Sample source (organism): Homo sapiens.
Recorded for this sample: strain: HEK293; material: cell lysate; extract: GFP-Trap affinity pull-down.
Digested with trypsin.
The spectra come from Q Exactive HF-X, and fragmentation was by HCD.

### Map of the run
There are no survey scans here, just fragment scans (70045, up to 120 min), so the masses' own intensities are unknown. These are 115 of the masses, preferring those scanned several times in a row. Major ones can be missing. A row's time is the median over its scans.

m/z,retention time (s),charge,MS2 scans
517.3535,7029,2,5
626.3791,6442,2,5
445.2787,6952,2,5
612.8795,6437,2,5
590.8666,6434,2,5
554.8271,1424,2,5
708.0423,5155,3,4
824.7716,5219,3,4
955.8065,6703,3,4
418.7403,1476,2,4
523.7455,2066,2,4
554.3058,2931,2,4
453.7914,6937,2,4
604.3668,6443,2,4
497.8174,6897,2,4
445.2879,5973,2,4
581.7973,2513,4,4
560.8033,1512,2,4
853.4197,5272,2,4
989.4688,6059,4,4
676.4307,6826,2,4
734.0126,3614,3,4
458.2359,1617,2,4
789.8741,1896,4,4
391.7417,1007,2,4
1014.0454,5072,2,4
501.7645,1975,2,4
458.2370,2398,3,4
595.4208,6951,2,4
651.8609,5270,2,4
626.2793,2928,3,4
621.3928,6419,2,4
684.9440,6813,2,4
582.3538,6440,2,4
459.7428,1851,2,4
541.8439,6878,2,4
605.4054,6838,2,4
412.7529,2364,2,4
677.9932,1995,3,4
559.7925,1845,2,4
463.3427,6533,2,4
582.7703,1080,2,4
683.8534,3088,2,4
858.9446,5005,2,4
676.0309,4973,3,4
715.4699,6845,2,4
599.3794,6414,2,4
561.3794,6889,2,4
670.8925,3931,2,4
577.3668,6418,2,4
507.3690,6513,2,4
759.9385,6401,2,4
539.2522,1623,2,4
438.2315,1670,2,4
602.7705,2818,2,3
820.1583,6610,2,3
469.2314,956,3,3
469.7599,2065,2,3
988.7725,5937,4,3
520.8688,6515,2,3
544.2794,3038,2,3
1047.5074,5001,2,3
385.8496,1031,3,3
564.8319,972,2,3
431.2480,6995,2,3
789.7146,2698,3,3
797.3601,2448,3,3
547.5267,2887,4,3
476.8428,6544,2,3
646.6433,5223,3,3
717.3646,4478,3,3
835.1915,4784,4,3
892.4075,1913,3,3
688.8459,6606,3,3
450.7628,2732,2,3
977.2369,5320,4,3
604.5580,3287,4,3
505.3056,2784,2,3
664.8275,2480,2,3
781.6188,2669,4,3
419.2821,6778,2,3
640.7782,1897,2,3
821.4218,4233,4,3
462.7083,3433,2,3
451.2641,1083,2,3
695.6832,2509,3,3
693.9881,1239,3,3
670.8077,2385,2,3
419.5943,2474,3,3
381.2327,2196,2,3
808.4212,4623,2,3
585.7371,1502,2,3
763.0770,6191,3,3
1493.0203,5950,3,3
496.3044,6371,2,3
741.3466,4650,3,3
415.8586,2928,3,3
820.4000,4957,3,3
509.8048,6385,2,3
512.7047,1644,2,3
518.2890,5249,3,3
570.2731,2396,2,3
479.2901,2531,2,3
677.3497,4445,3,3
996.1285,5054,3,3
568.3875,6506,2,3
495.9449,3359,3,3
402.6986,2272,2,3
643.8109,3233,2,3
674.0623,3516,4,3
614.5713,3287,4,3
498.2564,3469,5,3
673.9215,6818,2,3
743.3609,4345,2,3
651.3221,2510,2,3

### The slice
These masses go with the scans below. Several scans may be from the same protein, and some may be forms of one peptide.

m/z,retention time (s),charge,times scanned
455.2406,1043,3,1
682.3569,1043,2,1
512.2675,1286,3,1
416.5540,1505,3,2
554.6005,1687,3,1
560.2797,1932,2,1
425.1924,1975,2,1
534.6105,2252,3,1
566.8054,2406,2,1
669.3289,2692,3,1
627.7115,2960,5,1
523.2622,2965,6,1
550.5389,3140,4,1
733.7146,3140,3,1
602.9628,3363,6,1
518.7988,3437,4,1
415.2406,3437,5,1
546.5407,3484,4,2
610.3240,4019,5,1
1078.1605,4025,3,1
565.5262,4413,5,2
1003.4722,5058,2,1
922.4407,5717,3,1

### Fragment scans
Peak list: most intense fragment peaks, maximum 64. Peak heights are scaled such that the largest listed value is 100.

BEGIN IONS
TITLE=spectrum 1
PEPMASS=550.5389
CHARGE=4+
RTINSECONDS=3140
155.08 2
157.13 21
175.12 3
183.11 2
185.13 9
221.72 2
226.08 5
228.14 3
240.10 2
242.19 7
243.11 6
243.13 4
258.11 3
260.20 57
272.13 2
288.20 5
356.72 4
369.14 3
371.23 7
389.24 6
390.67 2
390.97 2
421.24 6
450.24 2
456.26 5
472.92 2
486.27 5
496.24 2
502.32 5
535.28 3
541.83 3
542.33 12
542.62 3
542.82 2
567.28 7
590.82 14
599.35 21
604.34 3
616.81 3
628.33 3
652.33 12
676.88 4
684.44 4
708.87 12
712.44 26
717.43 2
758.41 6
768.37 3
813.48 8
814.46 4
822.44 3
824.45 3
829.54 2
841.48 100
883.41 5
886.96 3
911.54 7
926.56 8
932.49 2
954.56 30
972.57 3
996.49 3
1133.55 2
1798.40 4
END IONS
First choice: ALNQEQVIAVHIDNGFM(+15.99)RK
Probability correct: 99%
Assigned peaks:
- 450.24: y3 +M(+15.99)RK
- 768.37: y6 +NGF
- 883.41: y7 +D
- 996.49: y8 +I
- 1133.55: y9 +H
- 567.28: y9 2+
- 616.81: y10 2+ +V
- 652.33: y11 2+ +A
- 708.87: y12 2+ +I
- 472.92: y12 3+
- 758.41: y13 2+ +V
- 822.44: y14 2+ +Q
- 886.96: y15 2+ +E
- 185.13: b2 +AL
- 676.88: y12-CH4SO 2+
- 157.13: a2

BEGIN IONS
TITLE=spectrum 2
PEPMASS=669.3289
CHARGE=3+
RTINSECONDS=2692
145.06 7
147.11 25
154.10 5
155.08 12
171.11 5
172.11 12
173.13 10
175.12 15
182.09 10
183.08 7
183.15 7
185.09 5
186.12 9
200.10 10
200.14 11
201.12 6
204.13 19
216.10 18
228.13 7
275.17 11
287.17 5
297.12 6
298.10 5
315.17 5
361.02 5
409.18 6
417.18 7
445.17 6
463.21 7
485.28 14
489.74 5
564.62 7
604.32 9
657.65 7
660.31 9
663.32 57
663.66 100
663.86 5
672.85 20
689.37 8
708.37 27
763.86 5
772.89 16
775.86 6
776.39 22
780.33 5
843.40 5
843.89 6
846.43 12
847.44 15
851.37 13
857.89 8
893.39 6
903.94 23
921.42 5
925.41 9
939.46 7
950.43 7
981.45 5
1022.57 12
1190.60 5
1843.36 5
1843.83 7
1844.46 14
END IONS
First choice: QADFEAHNILRESGYAGK
Probability correct: 99%
Assigned peaks:
- 147.11: y1 +K
- 204.13: y2 +G
- 275.17: y3 +A
- 604.32: y11 2+
- 672.85: y12 2+ +H
- 708.37: y13 2+ +A
- 772.89: y14 2+ +E
- 846.43: y15 2+ +F
- 564.62: y15 3+
- 903.94: y16 2+ +D
- 939.46: y17 2+ +A
- 200.10: b2 +QA
- 186.12: y2-H2O
- 182.09: b2-H2O
- 183.08: b2-NH3
- 297.12: b3-H2O
- 298.10: b3-NH3
- 445.17: b4-NH3
- 857.89: b15-NH3 2+
- 921.42: b17-H2O 2+
- 172.11: a2
- 663.32: p-H2O 3+
- 663.66: p-NH3 3+
- 145.06: SG internal
- 200.14: NI-CO internal
- 228.13: NI internal

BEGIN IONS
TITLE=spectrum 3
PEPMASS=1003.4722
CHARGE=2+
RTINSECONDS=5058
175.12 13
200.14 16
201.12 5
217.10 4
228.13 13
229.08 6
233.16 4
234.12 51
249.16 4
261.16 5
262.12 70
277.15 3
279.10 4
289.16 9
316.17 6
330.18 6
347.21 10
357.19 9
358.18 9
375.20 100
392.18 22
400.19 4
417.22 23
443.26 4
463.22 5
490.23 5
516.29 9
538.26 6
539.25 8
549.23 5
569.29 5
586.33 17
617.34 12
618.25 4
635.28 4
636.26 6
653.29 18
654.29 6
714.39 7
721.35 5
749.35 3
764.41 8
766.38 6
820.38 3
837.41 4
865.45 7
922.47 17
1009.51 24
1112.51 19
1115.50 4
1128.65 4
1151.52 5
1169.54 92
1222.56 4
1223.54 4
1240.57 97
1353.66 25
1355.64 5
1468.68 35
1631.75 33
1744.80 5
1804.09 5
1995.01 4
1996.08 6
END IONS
First choice: NFLYDIAGCSGTFTVQNR
Probability correct: 99%
Assigned peaks:
- 175.12: y1 +R
- 289.16: y2 +N
- 417.22: y3 +Q
- 516.29: y4 +V
- 617.34: y5 +T
- 764.41: y6 +F
- 865.45: y7 +T
- 922.47: y8 +G
- 1009.51: y9 +S
- 1112.51: y10 +C
- 1169.54: y11 +G
- 1240.57: y12 +A
- 1353.66: y13 +I
- 1468.68: y14 +D
- 1631.75: y15 +Y
- 262.12: b2 +NF
- 375.20: b3 +L
- 538.26: b4 +Y
- 653.29: b5 +D
- 766.38: b6 +I
- 837.41: b7 +A
- 400.19: y3-NH3
- 1151.52: y11-H2O
- 1222.56: y12-H2O
- 1223.54: y12-NH3
- 357.19: b3-H2O
- 358.18: b3-NH3
- 635.28: b5-H2O
- 636.26: b5-NH3
- 749.35: b6-NH3
- 820.38: b7-NH3
- 234.12: a2
- 347.21: a3
- 200.14: VQ-CO internal
- 201.12: TV internal
- 228.13: VQ internal
- 233.16: FL-CO internal
- 249.16: LY-CO internal
- 261.16: FL internal
- 277.15: LY internal
- 279.10: YD internal
- 392.18: LYD internal
- 463.22: YDIA internal
- 539.25: FLYD internal

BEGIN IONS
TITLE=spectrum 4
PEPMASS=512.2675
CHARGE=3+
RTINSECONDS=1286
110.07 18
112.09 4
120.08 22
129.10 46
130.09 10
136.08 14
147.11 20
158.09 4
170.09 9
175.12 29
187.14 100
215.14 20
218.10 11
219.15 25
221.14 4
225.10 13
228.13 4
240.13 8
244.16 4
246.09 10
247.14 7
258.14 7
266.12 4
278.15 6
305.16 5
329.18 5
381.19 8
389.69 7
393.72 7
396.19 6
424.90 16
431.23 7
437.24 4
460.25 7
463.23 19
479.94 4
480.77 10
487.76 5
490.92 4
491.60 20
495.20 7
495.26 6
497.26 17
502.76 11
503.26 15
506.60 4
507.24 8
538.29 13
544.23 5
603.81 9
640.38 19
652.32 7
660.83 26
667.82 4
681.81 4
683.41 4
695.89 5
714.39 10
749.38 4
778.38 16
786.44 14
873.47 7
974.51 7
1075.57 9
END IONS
First choice: TLNMTTSPEEKRK
Probability correct: 99%
Assigned peaks:
- 147.11: y1 +K
- 786.44: y6
- 393.72: y6 2+
- 873.47: y7 +S
- 437.24: y7 2+
- 974.51: y8 +T
- 487.76: y8 2+
- 1075.57: y9 +T
- 538.29: y9 2+
- 603.81: y10 2+ +M
- 660.83: y11 2+ +N
- 215.14: b2 +TL
- 329.18: b3 +N
- 129.10: y1-H2O
- 130.09: y1-NH3
- 652.32: y11-NH3 2+
- 187.14: a2
- 506.60: p-NH3 3+
- 112.09: Imm-R-NH3

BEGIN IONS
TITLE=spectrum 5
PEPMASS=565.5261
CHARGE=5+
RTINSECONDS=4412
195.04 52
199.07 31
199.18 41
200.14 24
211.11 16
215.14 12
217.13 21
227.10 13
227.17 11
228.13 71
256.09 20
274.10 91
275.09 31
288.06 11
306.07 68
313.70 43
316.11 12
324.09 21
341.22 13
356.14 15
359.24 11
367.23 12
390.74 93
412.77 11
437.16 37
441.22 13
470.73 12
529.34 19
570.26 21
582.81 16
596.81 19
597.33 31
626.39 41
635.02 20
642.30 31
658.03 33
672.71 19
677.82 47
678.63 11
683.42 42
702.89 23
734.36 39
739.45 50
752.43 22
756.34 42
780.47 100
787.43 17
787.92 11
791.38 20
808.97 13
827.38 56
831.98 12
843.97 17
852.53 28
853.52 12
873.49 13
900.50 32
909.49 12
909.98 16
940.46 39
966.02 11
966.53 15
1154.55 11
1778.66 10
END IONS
First choice: ILGRELGLPEELVSRHPFPGPGLAIR
Probability correct: 99%
Assigned peaks:
- 359.24: y3 +AIR
- 529.34: y5 +GL
- 313.70: y6 2+ +P
- 683.42: y7 +G
- 780.47: y8 +P
- 390.74: y8 2+
- 702.89: y13 2+
- 752.43: y14 2+ +V
- 808.97: y15 2+ +L
- 873.49: y16 2+ +E
- 658.03: y18 3+ +PE
- 227.17: b2 +IL
- 739.45: b7
- 852.53: b8 +L
- 831.98: b15 2+
- 900.50: b16 2+ +H
- 199.18: a2
- 356.14: PEE internal
Likely interfering peptide: INLAEDVLAWEHER, 3+, precursor 565.62. Ions: b2 228.13, b3 341.22, y3 441.22, y4 570.26, y5 756.34, y6 827.38, y7 940.46, y9 1154.55

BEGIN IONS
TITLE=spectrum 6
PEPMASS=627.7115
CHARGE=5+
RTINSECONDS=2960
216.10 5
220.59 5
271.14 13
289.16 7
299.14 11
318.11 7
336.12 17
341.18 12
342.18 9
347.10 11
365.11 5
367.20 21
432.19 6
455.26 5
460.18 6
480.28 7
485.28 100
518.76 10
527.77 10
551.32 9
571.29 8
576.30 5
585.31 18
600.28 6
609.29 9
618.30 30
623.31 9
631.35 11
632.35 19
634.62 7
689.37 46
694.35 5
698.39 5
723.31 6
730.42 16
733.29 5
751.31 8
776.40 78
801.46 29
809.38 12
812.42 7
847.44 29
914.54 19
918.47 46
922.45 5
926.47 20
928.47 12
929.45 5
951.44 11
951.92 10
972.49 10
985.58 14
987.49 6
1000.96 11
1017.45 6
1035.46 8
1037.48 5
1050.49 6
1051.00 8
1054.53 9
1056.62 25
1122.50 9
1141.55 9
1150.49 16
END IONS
First choice: LENAGGDLKDGHHHYEGAVVILDAGAQYGK
Probability correct: 90%
Assigned peaks:
- 367.20: y3 +YGK
- 623.31: y6 +GAQ
- 694.35: y7 +A
- 809.38: y8 +D
- 922.45: y9 +L
- 951.44: b18 2+
- 634.62: b18 3+
- 1000.96: b19 2+ +V
- 1050.49: b20 2+ +V
Likely interfering peptide: AQAALAVNISAAR, 2+, precursor 628.36. Ions: b3 271.14, b4 342.18, b5 455.26, y6 631.35, y7 730.42, y8 801.46, y9 914.54, y10 985.58, y11 1056.62

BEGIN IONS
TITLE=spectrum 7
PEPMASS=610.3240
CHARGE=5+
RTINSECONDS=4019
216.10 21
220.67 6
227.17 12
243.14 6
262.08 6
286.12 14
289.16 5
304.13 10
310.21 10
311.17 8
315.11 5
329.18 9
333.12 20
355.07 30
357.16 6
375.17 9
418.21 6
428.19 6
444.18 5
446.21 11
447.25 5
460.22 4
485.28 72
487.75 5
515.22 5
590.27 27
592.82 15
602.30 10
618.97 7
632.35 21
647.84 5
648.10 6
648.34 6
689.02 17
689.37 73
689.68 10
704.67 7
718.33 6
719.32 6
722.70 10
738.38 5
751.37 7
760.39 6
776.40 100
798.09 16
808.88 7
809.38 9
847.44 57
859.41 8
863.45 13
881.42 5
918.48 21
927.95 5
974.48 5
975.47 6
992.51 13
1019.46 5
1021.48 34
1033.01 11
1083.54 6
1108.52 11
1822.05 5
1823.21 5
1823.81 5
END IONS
First choice: ISQMPVILTPLHFDRDPLQKQPSCQR
Probability correct: 90%
Assigned peaks:
- 590.27: y5
- 718.33: y6 +Q
- 974.48: y8 +QK
- 487.75: y8 2+
- 592.82: y10 2+ +PL
- 859.41: y14 2+
- 927.95: y15 2+ +H
- 618.97: y15 3+
- 1033.01: y17 2+ +PL
- 689.02: y17 3+
- 1083.54: y18 2+ +T
- 722.70: y18 3+
- 760.39: y19 3+ +L
- 798.09: y20 3+ +I
- 863.45: y22 3+ +PV
- 329.18: b3 +ISQ
- 460.22: b4 +M
- 975.47: y16-H2O 2+
- 311.17: b3-H2O
- 310.21: PVI internal
- 357.16: QMP internal

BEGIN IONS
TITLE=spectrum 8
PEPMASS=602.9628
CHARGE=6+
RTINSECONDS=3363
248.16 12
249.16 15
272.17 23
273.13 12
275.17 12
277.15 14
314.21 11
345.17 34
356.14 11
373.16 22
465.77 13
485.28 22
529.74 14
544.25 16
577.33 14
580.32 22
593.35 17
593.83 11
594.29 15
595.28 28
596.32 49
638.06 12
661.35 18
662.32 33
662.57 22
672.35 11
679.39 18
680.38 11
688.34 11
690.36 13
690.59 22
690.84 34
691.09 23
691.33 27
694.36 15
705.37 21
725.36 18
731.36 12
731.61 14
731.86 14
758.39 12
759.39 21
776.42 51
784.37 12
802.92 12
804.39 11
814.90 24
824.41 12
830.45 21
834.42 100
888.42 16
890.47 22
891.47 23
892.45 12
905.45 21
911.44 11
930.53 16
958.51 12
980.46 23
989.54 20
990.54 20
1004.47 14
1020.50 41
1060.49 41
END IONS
First choice: MVAGANFYIVGRDPAGMPHPETGKDLYEPSHGAK
Probability correct: 60%
Assigned peaks:
- 275.17: y3 +GAK
- 596.32: y6 +PSH
- 725.36: y7 +E
- 888.42: y8 +Y
- 814.90: y15 2+
- 544.25: b6
- 691.33: b7 +F
- 662.32: b19 3+

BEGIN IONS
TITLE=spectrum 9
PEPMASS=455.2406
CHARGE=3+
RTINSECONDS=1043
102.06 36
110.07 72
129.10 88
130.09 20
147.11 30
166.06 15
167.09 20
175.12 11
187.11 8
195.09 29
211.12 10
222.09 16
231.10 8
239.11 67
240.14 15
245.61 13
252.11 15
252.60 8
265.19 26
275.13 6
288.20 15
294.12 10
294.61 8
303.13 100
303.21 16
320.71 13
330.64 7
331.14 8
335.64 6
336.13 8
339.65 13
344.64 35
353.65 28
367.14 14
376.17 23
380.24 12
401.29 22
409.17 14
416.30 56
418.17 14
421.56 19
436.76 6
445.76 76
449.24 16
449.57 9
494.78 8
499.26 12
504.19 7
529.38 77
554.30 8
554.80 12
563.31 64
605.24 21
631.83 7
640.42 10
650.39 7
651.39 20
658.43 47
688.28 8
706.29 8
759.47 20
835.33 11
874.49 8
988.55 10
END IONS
First choice: THHNDTELIRK
Probability correct: 99%
Assigned peaks:
- 147.11: y1 +K
- 303.21: y2 +R
- 416.30: y3 +I
- 529.38: y4 +L
- 265.19: y4 2+
- 658.43: y5 +E
- 759.47: y6 +T
- 380.24: y6 2+
- 874.49: y7 +D
- 988.55: y8 +N
- 494.78: y8 2+
- 563.31: y9 2+ +H
- 421.56: y10 3+ +H
- 239.11: b2 +TH
- 376.17: b3 +H
- 245.61: b4 2+ +N
- 605.24: b5 +D
- 303.13: b5 2+
- 706.29: b6 +T
- 353.65: b6 2+
- 835.33: b7 +E
- 418.17: b7 2+
- 129.10: y1-H2O
- 130.09: y1-NH3
- 640.42: y5-H2O
- 320.71: y5-H2O 2+
- 554.30: y9-H2O 2+
- 554.80: y9-NH3 2+
- 294.12: b5-H2O 2+
- 294.61: b5-NH3 2+
- 688.28: b6-H2O
- 344.64: b6-H2O 2+
- 409.17: b7-H2O 2+
- 211.12: a2
- 449.24: p-H2O 3+
- 449.57: p-NH3 3+
- 231.10: TE internal
- 252.11: HN internal
- 275.13: HH internal
- 367.14: HND internal
- 504.19: HHND internal
- 102.06: Imm-E
- 110.07: Imm-H

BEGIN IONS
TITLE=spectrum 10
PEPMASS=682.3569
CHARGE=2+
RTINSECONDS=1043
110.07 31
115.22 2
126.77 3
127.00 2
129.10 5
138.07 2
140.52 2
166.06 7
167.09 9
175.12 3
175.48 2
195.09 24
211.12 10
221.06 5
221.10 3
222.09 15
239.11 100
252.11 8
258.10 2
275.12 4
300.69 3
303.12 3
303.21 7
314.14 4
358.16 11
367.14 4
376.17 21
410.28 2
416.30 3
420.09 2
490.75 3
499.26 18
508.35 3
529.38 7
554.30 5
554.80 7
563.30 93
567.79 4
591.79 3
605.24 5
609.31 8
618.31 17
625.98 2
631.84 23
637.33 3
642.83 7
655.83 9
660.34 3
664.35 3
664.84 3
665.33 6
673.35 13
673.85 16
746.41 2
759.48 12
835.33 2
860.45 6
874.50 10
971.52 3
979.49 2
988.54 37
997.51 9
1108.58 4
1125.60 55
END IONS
Same neutral mass as scan 9, in a different charge state and at about the same time. The peaks in common include scan 9's b7, y2, y3, y4, y6, y7, y8 and y9 2+.
First choice: THHNDTELIRK
Probability correct: 99%
Assigned peaks:
- 303.21: y2 +RK
- 416.30: y3 +I
- 529.38: y4 +L
- 759.48: y6 +TE
- 874.50: y7 +D
- 988.54: y8 +N
- 1125.60: y9 +H
- 563.30: y9 2+
- 631.84: y10 2+ +H
- 239.11: b2 +TH
- 376.17: b3 +H
- 605.24: b5 +ND
- 835.33: b7 +TE
- 609.31: b10 2+ +LIR
- 129.10: y1-H2O
- 971.52: y8-NH3
- 1108.58: y9-NH3
- 554.30: y9-H2O 2+
- 554.80: y9-NH3 2+
- 221.10: b2-H2O
- 358.16: b3-H2O
- 211.12: a2
- 673.35: p-H2O 2+
- 673.85: p-NH3 2+
- 252.11: HN internal
- 275.12: HH internal
- 367.14: HND internal
- 110.07: Imm-H

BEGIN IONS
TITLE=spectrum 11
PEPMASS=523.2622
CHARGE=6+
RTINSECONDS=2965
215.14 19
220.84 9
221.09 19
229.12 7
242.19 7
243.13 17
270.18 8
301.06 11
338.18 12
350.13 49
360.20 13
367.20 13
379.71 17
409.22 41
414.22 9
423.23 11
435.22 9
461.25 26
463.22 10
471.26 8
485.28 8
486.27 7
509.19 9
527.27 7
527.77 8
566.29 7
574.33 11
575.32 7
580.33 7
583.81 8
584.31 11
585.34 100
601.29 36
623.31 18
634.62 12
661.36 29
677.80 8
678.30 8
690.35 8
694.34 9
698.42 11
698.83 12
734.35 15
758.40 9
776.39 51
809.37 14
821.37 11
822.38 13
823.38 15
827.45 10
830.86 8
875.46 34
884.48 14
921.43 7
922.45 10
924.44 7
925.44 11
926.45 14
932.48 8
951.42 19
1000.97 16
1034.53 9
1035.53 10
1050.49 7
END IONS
The same neutral mass as scan 6, at another charge and at about the same time. Shared peaks include that scan's b18 3+, b19 2+, b20 2+, y3, y6, y7, y8 and y9.
First choice: LENAGGDLKDGHHHYEGAVVILDAGAQYGK
Probability correct: 90%
Assigned peaks:
- 367.20: y3 +YGK
- 566.29: y5 +AQ
- 623.31: y6 +G
- 694.34: y7 +A
- 809.37: y8 +D
- 922.45: y9 +L
- 1035.53: y10 +I
- 243.13: b2 +LE
- 951.42: b18 2+
- 634.62: b18 3+
- 1000.97: b19 2+ +V
- 1050.49: b20 2+ +V
- 215.14: a2
Likely interfering peptide: RLSEDYGVLKTDEGIAYR, 4+, precursor 522.02. Ions: y2 338.18, y3 409.22, b4 486.27, b5 601.29, b7 821.37, y8 924.44

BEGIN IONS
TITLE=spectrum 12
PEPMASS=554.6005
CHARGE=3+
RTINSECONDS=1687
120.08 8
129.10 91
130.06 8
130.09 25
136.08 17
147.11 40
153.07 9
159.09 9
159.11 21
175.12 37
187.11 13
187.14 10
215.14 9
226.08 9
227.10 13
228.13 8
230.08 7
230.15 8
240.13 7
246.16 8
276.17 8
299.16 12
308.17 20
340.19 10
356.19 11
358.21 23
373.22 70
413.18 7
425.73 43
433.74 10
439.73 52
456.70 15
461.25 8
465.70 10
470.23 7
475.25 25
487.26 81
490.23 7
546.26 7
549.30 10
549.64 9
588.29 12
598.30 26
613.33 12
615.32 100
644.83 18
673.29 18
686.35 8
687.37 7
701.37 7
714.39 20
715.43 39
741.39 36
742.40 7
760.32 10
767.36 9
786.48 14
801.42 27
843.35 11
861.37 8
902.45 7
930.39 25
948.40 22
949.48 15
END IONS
First choice: KEWNDSTSVQNPTR
Probability correct: 99%
Assigned peaks:
- 175.12: y1 +R
- 276.17: y2 +T
- 373.22: y3 +P
- 187.11: y3 2+
- 487.26: y4 +N
- 615.32: y5 +Q
- 308.17: y5 2+
- 714.39: y6 +V
- 801.42: y7 +S
- 902.45: y8 +T
- 767.36: y13 2+
- 673.29: b5
- 760.32: b6 +S
- 861.37: b7 +T
- 948.40: b8 +S
- 356.19: y3-NH3
- 470.23: y4-NH3
- 598.30: y5-NH3
- 299.16: y5-H2O 2+
- 240.13: b2-H2O
- 843.35: b7-H2O
- 930.39: b8-H2O
- 465.70: b8-H2O 2+
- 230.15: a2
- 228.13: VQ internal
- 230.08: ND internal
- 159.09: Imm-W

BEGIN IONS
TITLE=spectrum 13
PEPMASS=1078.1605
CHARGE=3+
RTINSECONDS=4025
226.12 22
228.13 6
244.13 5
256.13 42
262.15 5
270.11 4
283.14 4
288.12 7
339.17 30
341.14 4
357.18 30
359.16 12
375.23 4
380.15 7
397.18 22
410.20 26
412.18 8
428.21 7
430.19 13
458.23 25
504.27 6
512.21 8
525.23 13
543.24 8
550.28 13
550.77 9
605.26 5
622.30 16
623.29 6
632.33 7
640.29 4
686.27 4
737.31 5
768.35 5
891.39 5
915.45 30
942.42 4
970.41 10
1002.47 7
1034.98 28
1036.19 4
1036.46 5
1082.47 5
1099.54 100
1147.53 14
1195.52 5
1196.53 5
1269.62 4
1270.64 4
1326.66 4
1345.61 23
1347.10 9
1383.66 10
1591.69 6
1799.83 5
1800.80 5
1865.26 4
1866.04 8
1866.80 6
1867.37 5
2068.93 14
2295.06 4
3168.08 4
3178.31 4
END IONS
First choice: (+42.01)-AAATADPGAGNPQPGDSSGGGAGGGLPSPGEQELSR
Probability correct: 99%
Assigned peaks:
- 262.15: y2 +SR
- 375.23: y3 +L
- 504.27: y4 +E
- 632.33: y5 +Q
- 915.45: y8 +PGE
- 458.23: y8 2+
- 1002.47: y9 +S
- 1099.54: y10 +P
- 550.28: y10 2+
- 1269.62: y12 +GL
- 1326.66: y13 +G
- 1383.66: y14 +G
- 1799.83: y20
- 2068.93: y23 +PGD
- 1034.98: y23 2+
- 1147.53: y25 2+ +PQ
- 1345.61: y30 2+
- 256.13: b3 +(+42.01)-AAA
- 357.18: b4 +T
- 428.21: b5 +A
- 543.24: b6 +D
- 640.29: b7 +P
- 768.35: b9 +GA
- 1036.46: b12 +GNP
- 244.13: y4-NH3 2+
- 1195.52: y26-H2O 2+
- 339.17: b4-H2O
- 410.20: b5-H2O
- 525.23: b6-H2O
- 228.13: a3
- 226.12: PQ internal
- 270.11: DPG internal
- 283.14: QPG internal
- 288.12: TAD internal
- 341.14: ADPG internal
- 359.16: ATAD internal
- 397.18: GNPQ internal
- 412.18: PGEQ internal

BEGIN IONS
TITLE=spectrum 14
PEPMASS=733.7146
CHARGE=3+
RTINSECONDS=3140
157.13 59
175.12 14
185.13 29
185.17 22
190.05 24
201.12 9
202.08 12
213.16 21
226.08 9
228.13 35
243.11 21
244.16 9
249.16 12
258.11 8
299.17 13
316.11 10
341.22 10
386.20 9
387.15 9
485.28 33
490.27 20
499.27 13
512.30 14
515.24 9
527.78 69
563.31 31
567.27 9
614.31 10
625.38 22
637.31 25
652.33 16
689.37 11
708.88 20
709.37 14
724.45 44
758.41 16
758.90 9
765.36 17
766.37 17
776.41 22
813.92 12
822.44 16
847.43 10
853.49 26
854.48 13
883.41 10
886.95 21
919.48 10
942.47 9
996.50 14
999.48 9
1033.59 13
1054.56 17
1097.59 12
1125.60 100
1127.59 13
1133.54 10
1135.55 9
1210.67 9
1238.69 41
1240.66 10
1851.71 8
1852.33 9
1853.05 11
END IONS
Same neutral mass as scan 1, at another charge and at about the same time. Recurring here: that scan's y8, y9, y9 2+, y11 2+, y12 2+, y13 2+, y14 2+ and y15 2+.
First choice: ALNQEQVIAVHIDNGFM(+15.99)RK
Probability correct: 99%
Assigned peaks:
- 883.41: y7
- 996.50: y8 +I
- 1133.54: y9 +H
- 567.27: y9 2+
- 652.33: y11 2+ +AV
- 708.88: y12 2+ +I
- 758.41: y13 2+ +V
- 822.44: y14 2+ +Q
- 886.95: y15 2+ +E
- 185.13: b2 +AL
- 299.17: b3 +N
- 637.31: y5-NH3
- 813.92: y14-NH3 2+
- 942.47: y16-NH3 2+
- 999.48: y17-NH3 2+
- 766.37: b7-NH3
- 157.13: a2
- 341.22: QVI internal

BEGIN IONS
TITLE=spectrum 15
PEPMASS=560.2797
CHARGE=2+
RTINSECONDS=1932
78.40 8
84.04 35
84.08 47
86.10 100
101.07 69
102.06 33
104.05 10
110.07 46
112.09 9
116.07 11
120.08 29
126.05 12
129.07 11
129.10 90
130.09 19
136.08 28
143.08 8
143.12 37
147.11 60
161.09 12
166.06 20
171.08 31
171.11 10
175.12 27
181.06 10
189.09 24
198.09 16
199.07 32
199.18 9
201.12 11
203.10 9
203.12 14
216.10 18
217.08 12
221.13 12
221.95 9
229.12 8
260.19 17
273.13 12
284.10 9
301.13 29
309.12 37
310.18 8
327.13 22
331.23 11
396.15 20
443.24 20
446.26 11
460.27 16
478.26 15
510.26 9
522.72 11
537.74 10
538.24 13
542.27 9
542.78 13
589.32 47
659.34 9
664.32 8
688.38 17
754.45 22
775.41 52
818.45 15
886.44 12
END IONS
First choice: ESQSVEEALK
Probability correct: 99%
Assigned peaks:
- 147.11: y1 +K
- 260.19: y2 +L
- 331.23: y3 +A
- 460.27: y4 +E
- 589.32: y5 +E
- 688.38: y6 +V
- 775.41: y7 +S
- 217.08: b2 +ES
- 129.10: y1-H2O
- 130.09: y1-NH3
- 886.44: y8-NH3
- 443.24: y8-H2O 2+
- 199.07: b2-H2O
- 327.13: b3-H2O
- 102.06: a1
- 189.09: a2
- 84.04: Imm-E-H2O
- 84.08: Imm-K-NH3
- 86.10: Imm-L/I
- 101.07: Imm-Q

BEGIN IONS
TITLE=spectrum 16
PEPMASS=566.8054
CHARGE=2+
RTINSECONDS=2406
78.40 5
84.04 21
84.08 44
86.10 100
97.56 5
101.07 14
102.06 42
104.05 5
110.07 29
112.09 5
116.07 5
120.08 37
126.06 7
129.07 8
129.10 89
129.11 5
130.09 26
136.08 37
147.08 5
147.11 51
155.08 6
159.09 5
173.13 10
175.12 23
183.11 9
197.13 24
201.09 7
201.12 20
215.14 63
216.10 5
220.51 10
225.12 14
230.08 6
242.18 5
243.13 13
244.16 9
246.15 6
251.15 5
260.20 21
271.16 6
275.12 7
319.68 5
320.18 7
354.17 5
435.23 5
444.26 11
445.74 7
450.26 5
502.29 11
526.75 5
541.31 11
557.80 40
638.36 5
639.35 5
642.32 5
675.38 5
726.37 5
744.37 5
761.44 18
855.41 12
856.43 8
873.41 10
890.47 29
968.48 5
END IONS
First choice: ELECIREIK
Probability correct: 99%
Assigned peaks:
- 147.11: y1 +K
- 260.20: y2 +I
- 761.44: y6
- 890.47: y7 +E
- 445.74: y7 2+
- 502.29: y8 2+ +L
- 243.13: b2 +EL
- 744.37: b6
- 873.41: b7 +E
- 129.10: y1-H2O
- 130.09: y1-NH3
- 242.18: y2-H2O
- 225.12: b2-H2O
- 354.17: b3-H2O
- 726.37: b6-H2O
- 855.41: b7-H2O
- 968.48: b8-H2O
- 102.06: a1
- 215.14: a2
- 557.80: p-H2O 2+
- 84.04: Imm-E-H2O
- 84.08: Imm-K-NH3
- 86.10: Imm-L/I
- 112.09: Imm-R-NH3
- 129.11: Imm-R

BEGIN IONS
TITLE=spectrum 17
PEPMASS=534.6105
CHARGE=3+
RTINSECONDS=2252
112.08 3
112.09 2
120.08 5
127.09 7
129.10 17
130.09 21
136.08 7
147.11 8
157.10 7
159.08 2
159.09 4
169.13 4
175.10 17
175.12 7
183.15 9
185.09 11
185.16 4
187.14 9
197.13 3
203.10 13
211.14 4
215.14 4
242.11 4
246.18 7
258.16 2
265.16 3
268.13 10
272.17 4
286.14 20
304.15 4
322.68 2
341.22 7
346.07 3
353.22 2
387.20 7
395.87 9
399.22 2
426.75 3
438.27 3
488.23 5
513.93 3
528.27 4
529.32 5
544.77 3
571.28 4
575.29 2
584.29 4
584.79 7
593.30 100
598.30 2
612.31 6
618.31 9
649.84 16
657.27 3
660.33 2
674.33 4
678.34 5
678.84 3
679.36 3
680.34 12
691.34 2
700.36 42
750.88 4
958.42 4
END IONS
First choice: TTTLPISDEDRTPR
Probability correct: 99%
Assigned peaks:
- 175.12: y1 +R
- 272.17: y2 +P
- 529.32: y4 +RT
- 265.16: y4 2+
- 322.68: y5 2+ +D
- 387.20: y6 2+ +E
- 488.23: y8 2+ +SD
- 544.77: y9 2+ +I
- 593.30: y10 2+ +P
- 649.84: y11 2+ +L
- 700.36: y12 2+ +T
- 750.88: y13 2+ +T
- 203.10: b2 +TT
- 304.15: b3 +T
- 958.42: y8-NH3
- 584.29: y10-H2O 2+
- 584.79: y10-NH3 2+
- 185.09: b2-H2O
- 286.14: b3-H2O
- 399.22: b4-H2O
- 175.10: a2
- 183.15: LP-CO internal
- 187.14: TL-CO internal
- 197.13: TL-H2O internal
- 211.14: LP internal
- 215.14: TL internal
- 657.27: PISDED internal
- 112.09: Imm-R-NH3

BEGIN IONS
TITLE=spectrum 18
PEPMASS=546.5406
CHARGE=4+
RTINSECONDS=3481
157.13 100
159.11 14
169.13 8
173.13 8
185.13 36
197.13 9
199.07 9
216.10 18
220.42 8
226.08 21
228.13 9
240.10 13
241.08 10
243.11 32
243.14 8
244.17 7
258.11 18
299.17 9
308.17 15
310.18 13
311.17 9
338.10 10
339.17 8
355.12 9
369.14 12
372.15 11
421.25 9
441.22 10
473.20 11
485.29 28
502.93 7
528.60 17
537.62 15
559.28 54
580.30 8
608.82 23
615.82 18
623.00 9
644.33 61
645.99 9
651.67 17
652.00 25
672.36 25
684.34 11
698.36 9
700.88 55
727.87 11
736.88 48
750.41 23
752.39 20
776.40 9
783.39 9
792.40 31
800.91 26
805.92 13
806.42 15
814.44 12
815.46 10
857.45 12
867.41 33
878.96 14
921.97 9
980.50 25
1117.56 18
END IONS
Against scan 14, the neutral mass is about 15.99 Da lighter. Recurring here: scan 14's b2 and b3. Shifted by that mass, divided by the ion's charge: scan 14's y7 to 867.41, y8 to 980.50, y9 to 1117.56, y9 2+ to 559.28, y11 2+ to 644.33.
First choice: ALNQEQVIAVHIDNGFMRK
Probability correct: 99%
Assigned peaks:
- 752.39: y6
- 867.41: y7 +D
- 980.50: y8 +I
- 1117.56: y9 +H
- 559.28: y9 2+
- 608.82: y10 2+ +V
- 644.33: y11 2+ +A
- 700.88: y12 2+ +I
- 750.41: y13 2+ +V
- 814.44: y14 2+ +Q
- 878.96: y15 2+ +E
- 185.13: b2 +AL
- 299.17: b3 +N
- 684.34: b6 +QEQ
- 157.13: a2
- 228.13: LN internal
- 240.10: QE-H2O internal
- 243.11: NQ internal
- 258.11: QE internal
- 308.17: AVH internal
- 372.15: NQE internal
- 421.25: IAVH internal

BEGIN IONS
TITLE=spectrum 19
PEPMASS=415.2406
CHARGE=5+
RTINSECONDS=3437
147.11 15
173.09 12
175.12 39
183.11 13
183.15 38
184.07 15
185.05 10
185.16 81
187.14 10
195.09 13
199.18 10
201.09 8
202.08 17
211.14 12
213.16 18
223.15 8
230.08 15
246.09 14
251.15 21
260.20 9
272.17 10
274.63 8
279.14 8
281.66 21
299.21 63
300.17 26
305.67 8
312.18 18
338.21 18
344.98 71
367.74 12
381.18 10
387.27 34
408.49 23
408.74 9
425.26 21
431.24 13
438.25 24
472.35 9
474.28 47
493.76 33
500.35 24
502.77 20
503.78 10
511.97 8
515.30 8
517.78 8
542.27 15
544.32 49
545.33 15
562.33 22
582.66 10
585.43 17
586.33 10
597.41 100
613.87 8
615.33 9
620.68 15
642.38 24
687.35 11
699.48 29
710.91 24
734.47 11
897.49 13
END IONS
First choice: VINDPIHGHIELHPLLVR
Probability correct: 99%
Assigned peaks:
- 175.12: y1 +R
- 387.27: y3 +LV
- 500.35: y4 +L
- 597.41: y5 +P
- 299.21: y5 2+
- 734.47: y6 +H
- 367.74: y6 2+
- 613.87: y10 2+
- 642.38: y11 2+ +G
- 710.91: y12 2+ +H
- 474.28: y12 3+
- 511.97: y13 3+ +I
- 544.32: y14 3+ +P
- 582.66: y15 3+ +D
- 620.68: y16 3+ +N
- 213.16: b2 +VI
- 185.16: a2
- 183.15: PI-CO internal
- 195.09: HG internal
- 202.08: ND-CO internal
- 211.14: PI internal
- 223.15: IH-CO internal
- 230.08: ND internal
- 251.15: IH internal

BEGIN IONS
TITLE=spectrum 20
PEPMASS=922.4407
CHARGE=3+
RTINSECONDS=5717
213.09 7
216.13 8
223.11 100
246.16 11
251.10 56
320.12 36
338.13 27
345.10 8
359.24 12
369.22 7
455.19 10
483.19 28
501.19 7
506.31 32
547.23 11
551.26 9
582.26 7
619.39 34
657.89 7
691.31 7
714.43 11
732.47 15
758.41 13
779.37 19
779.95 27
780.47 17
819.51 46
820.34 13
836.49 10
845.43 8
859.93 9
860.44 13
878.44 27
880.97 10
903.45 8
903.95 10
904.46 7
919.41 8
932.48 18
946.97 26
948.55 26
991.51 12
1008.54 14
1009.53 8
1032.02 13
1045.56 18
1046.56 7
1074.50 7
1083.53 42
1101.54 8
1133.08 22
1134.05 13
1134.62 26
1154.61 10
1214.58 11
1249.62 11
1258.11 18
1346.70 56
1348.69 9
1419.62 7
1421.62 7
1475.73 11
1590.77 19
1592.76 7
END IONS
First choice: SYSYVCGISSKDEPDWESLIFLAR
Probability correct: 99%
Assigned peaks:
- 246.16: y2 +AR
- 359.24: y3 +L
- 506.31: y4 +F
- 619.39: y5 +I
- 732.47: y6 +L
- 819.51: y7 +S
- 948.55: y8 +E
- 1134.62: y9 +W
- 1346.70: y11 +PD
- 1475.73: y12 +E
- 1590.77: y13 +D
- 859.93: y14 2+ +K
- 903.45: y15 2+ +S
- 946.97: y16 2+ +S
- 1032.02: y18 2+ +GI
- 1083.53: y19 2+ +C
- 1133.08: y20 2+ +V
- 1214.58: y21 2+ +Y
- 1258.11: y22 2+ +S
- 251.10: b2 +SY
- 338.13: b3 +S
- 501.19: b4 +Y
- 1419.62: b13
- 320.12: b3-H2O
- 483.19: b4-H2O
- 582.26: b5-H2O
- 223.11: a2
- 213.09: PD internal
- 216.13: SK internal
- 903.95: y15 2+ isotope

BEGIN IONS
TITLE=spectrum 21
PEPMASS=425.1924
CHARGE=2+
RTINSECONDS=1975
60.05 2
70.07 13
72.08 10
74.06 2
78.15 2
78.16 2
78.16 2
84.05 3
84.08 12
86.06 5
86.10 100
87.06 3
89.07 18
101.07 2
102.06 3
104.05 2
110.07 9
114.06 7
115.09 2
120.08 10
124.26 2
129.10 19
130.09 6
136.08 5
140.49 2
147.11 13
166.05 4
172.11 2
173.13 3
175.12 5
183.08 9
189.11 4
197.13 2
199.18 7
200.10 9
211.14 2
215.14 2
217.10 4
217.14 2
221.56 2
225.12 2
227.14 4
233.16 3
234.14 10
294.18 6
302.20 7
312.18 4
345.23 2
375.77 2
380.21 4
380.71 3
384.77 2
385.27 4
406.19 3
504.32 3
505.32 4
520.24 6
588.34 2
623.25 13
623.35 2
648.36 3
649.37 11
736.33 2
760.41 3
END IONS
First choice: (+42.01)-ALCNGDSK
Probability correct: 99%
Assigned peaks:
- 147.11: y1 +K
- 234.14: y2 +S
- 406.19: y4 +GD
- 520.24: y5 +N
- 623.25: y6 +C
- 736.33: y7 +L
- 114.06: b1 +(+42.01)-A
- 227.14: b2 +L
- 129.10: y1-H2O
- 130.09: y1-NH3
- 86.06: a1
- 189.11: LC-CO internal
- 217.10: LC internal
- 60.05: Imm-S
- 84.08: Imm-K-NH3
- 86.10: Imm-L/I
- 87.06: Imm-N

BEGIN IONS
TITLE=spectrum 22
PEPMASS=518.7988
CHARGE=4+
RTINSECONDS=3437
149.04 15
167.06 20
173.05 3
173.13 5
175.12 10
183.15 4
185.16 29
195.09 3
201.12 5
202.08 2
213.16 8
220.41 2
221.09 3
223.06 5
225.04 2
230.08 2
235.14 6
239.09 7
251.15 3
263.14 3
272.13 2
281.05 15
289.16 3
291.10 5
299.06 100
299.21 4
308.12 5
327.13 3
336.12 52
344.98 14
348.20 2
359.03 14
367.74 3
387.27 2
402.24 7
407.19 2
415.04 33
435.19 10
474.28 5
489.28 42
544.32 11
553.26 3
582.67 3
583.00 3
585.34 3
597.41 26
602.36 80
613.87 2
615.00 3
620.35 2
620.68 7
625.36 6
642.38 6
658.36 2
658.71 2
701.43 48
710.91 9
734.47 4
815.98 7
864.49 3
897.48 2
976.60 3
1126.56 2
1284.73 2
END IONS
Same neutral mass as scan 19, in a different charge state and at about the same time. Recurring here: scan 19's y6 2+, y10 2+, y11 2+, y12 2+, y12 3+, y14 3+, y15 3+ and y16 3+.
First choice: VINDPIHGHIELHPLLVR
Probability correct: 99%
Assigned peaks:
- 175.12: y1 +R
- 387.27: y3 +LV
- 597.41: y5 +PL
- 299.21: y5 2+
- 734.47: y6 +H
- 367.74: y6 2+
- 976.60: y8 +EL
- 613.87: y10 2+ +HI
- 642.38: y11 2+ +G
- 710.91: y12 2+ +H
- 474.28: y12 3+
- 815.98: y14 2+ +PI
- 544.32: y14 3+
- 582.67: y15 3+ +D
- 620.68: y16 3+ +N
- 658.36: y17 3+ +I
- 213.16: b2 +VI
- 864.49: y15-H2O 2+
- 185.16: a2
- 327.13: NDP internal
- 583.00: y15 3+ isotope

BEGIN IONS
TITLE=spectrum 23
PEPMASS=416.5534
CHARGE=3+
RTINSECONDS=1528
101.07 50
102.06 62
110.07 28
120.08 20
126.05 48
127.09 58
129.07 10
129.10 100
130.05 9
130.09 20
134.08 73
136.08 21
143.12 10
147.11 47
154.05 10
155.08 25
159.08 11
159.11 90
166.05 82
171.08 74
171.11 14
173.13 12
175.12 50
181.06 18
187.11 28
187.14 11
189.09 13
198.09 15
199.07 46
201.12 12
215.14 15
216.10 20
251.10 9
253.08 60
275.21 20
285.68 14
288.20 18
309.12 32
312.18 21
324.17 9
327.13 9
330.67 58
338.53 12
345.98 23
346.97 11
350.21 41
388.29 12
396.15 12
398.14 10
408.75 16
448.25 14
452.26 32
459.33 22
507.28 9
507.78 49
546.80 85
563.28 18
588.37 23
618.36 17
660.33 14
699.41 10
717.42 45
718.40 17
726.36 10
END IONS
Against scan 15, the neutral mass is about 128.09 Da heavier. Shared peaks include scan 15's y1. Moved by the same mass: that scan's y2 to 388.29 (y3 here), y3 to 459.33 (y4 here), y4 to 588.37 (y5 here), y5 to 717.42 (y6 here).
First choice: ESQSVEEALKK
Probability correct: 99%
Assigned peaks:
- 147.11: y1 +K
- 275.21: y2 +K
- 388.29: y3 +L
- 459.33: y4 +A
- 588.37: y5 +E
- 717.42: y6 +E
- 408.75: y7 2+ +V
- 452.26: y8 2+ +S
- 129.10: y1-H2O
- 130.09: y1-NH3
- 285.68: y5-H2O 2+
- 699.41: y6-H2O
- 350.21: y6-H2O 2+
- 507.28: y9-H2O 2+
- 507.78: y9-NH3 2+
- 199.07: b2-H2O
- 327.13: b3-H2O
- 102.06: a1
- 189.09: a2
- 101.07: Imm-Q

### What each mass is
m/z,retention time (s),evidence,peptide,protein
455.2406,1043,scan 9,THHNDTELIRK,GMPS
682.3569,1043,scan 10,THHNDTELIRK,GMPS
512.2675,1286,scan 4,TLNMTTSPEEKRK,GMPS
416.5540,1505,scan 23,ESQSVEEALKK,GMPS
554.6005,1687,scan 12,KEWNDSTSVQNPTR,SAMHD1
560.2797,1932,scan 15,ESQSVEEALK,GMPS
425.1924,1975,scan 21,(+42.01)-ALCNGDSK,GMPS
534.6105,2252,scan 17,TTTLPISDEDRTPR,GMPS
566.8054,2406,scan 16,ELECIREIK,GMPS
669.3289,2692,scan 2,QADFEAHNILRESGYAGK,GMPS
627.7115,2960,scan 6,LENAGGDLKDGHHHYEGAVVILDAGAQYGK,GMPS
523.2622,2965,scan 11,LENAGGDLKDGHHHYEGAVVILDAGAQYGK,GMPS
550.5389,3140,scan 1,ALNQEQVIAVHIDNGFM(+15.99)RK,GMPS
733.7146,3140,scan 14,ALNQEQVIAVHIDNGFM(+15.99)RK,GMPS
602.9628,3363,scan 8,MVAGANFYIVGRDPAGMPHPETGKDLYEPSHGAK (uncertain),"PAPSS1, if the peptide is right"
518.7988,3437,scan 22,VINDPIHGHIELHPLLVR,SAMHD1
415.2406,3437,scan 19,VINDPIHGHIELHPLLVR,SAMHD1
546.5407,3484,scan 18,ALNQEQVIAVHIDNGFMRK,GMPS
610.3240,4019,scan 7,ISQMPVILTPLHFDRDPLQKQPSCQR,GMPS
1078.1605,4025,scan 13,(+42.01)-AAATADPGAGNPQPGDSSGGGAGGGLPSPGEQELSR,RANBP10
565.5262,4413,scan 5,ILGRELGLPEELVSRHPFPGPGLAIR,GMPS
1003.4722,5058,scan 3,NFLYDIAGCSGTFTVQNR,GMPS
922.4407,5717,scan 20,SYSYVCGISSKDEPDWESLIFLAR,GMPS

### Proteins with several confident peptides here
- Scans 1, 2, 3, 4, 5, 6, 7, 9, 10, 11, 14, 15, 16, 17, 18, 20, 21 and 23: 14 peptides of GMP synthase [glutamine-hydrolyzing] (GMPS, P49915). These scans cover residues 2-39, 205-231, 259-277, 279-289, 307-320, 326-338, 390-400, 421-446, 525-548 and 590-633 of its 693 residues.
- Scans 12, 19 and 22: 2 peptides of Deoxynucleoside triphosphate triphosphohydrolase SAMHD1 (SAMHD1, Q9Y3Z3). These scans cover residues 117-134 and 596-609 of its 626 residues.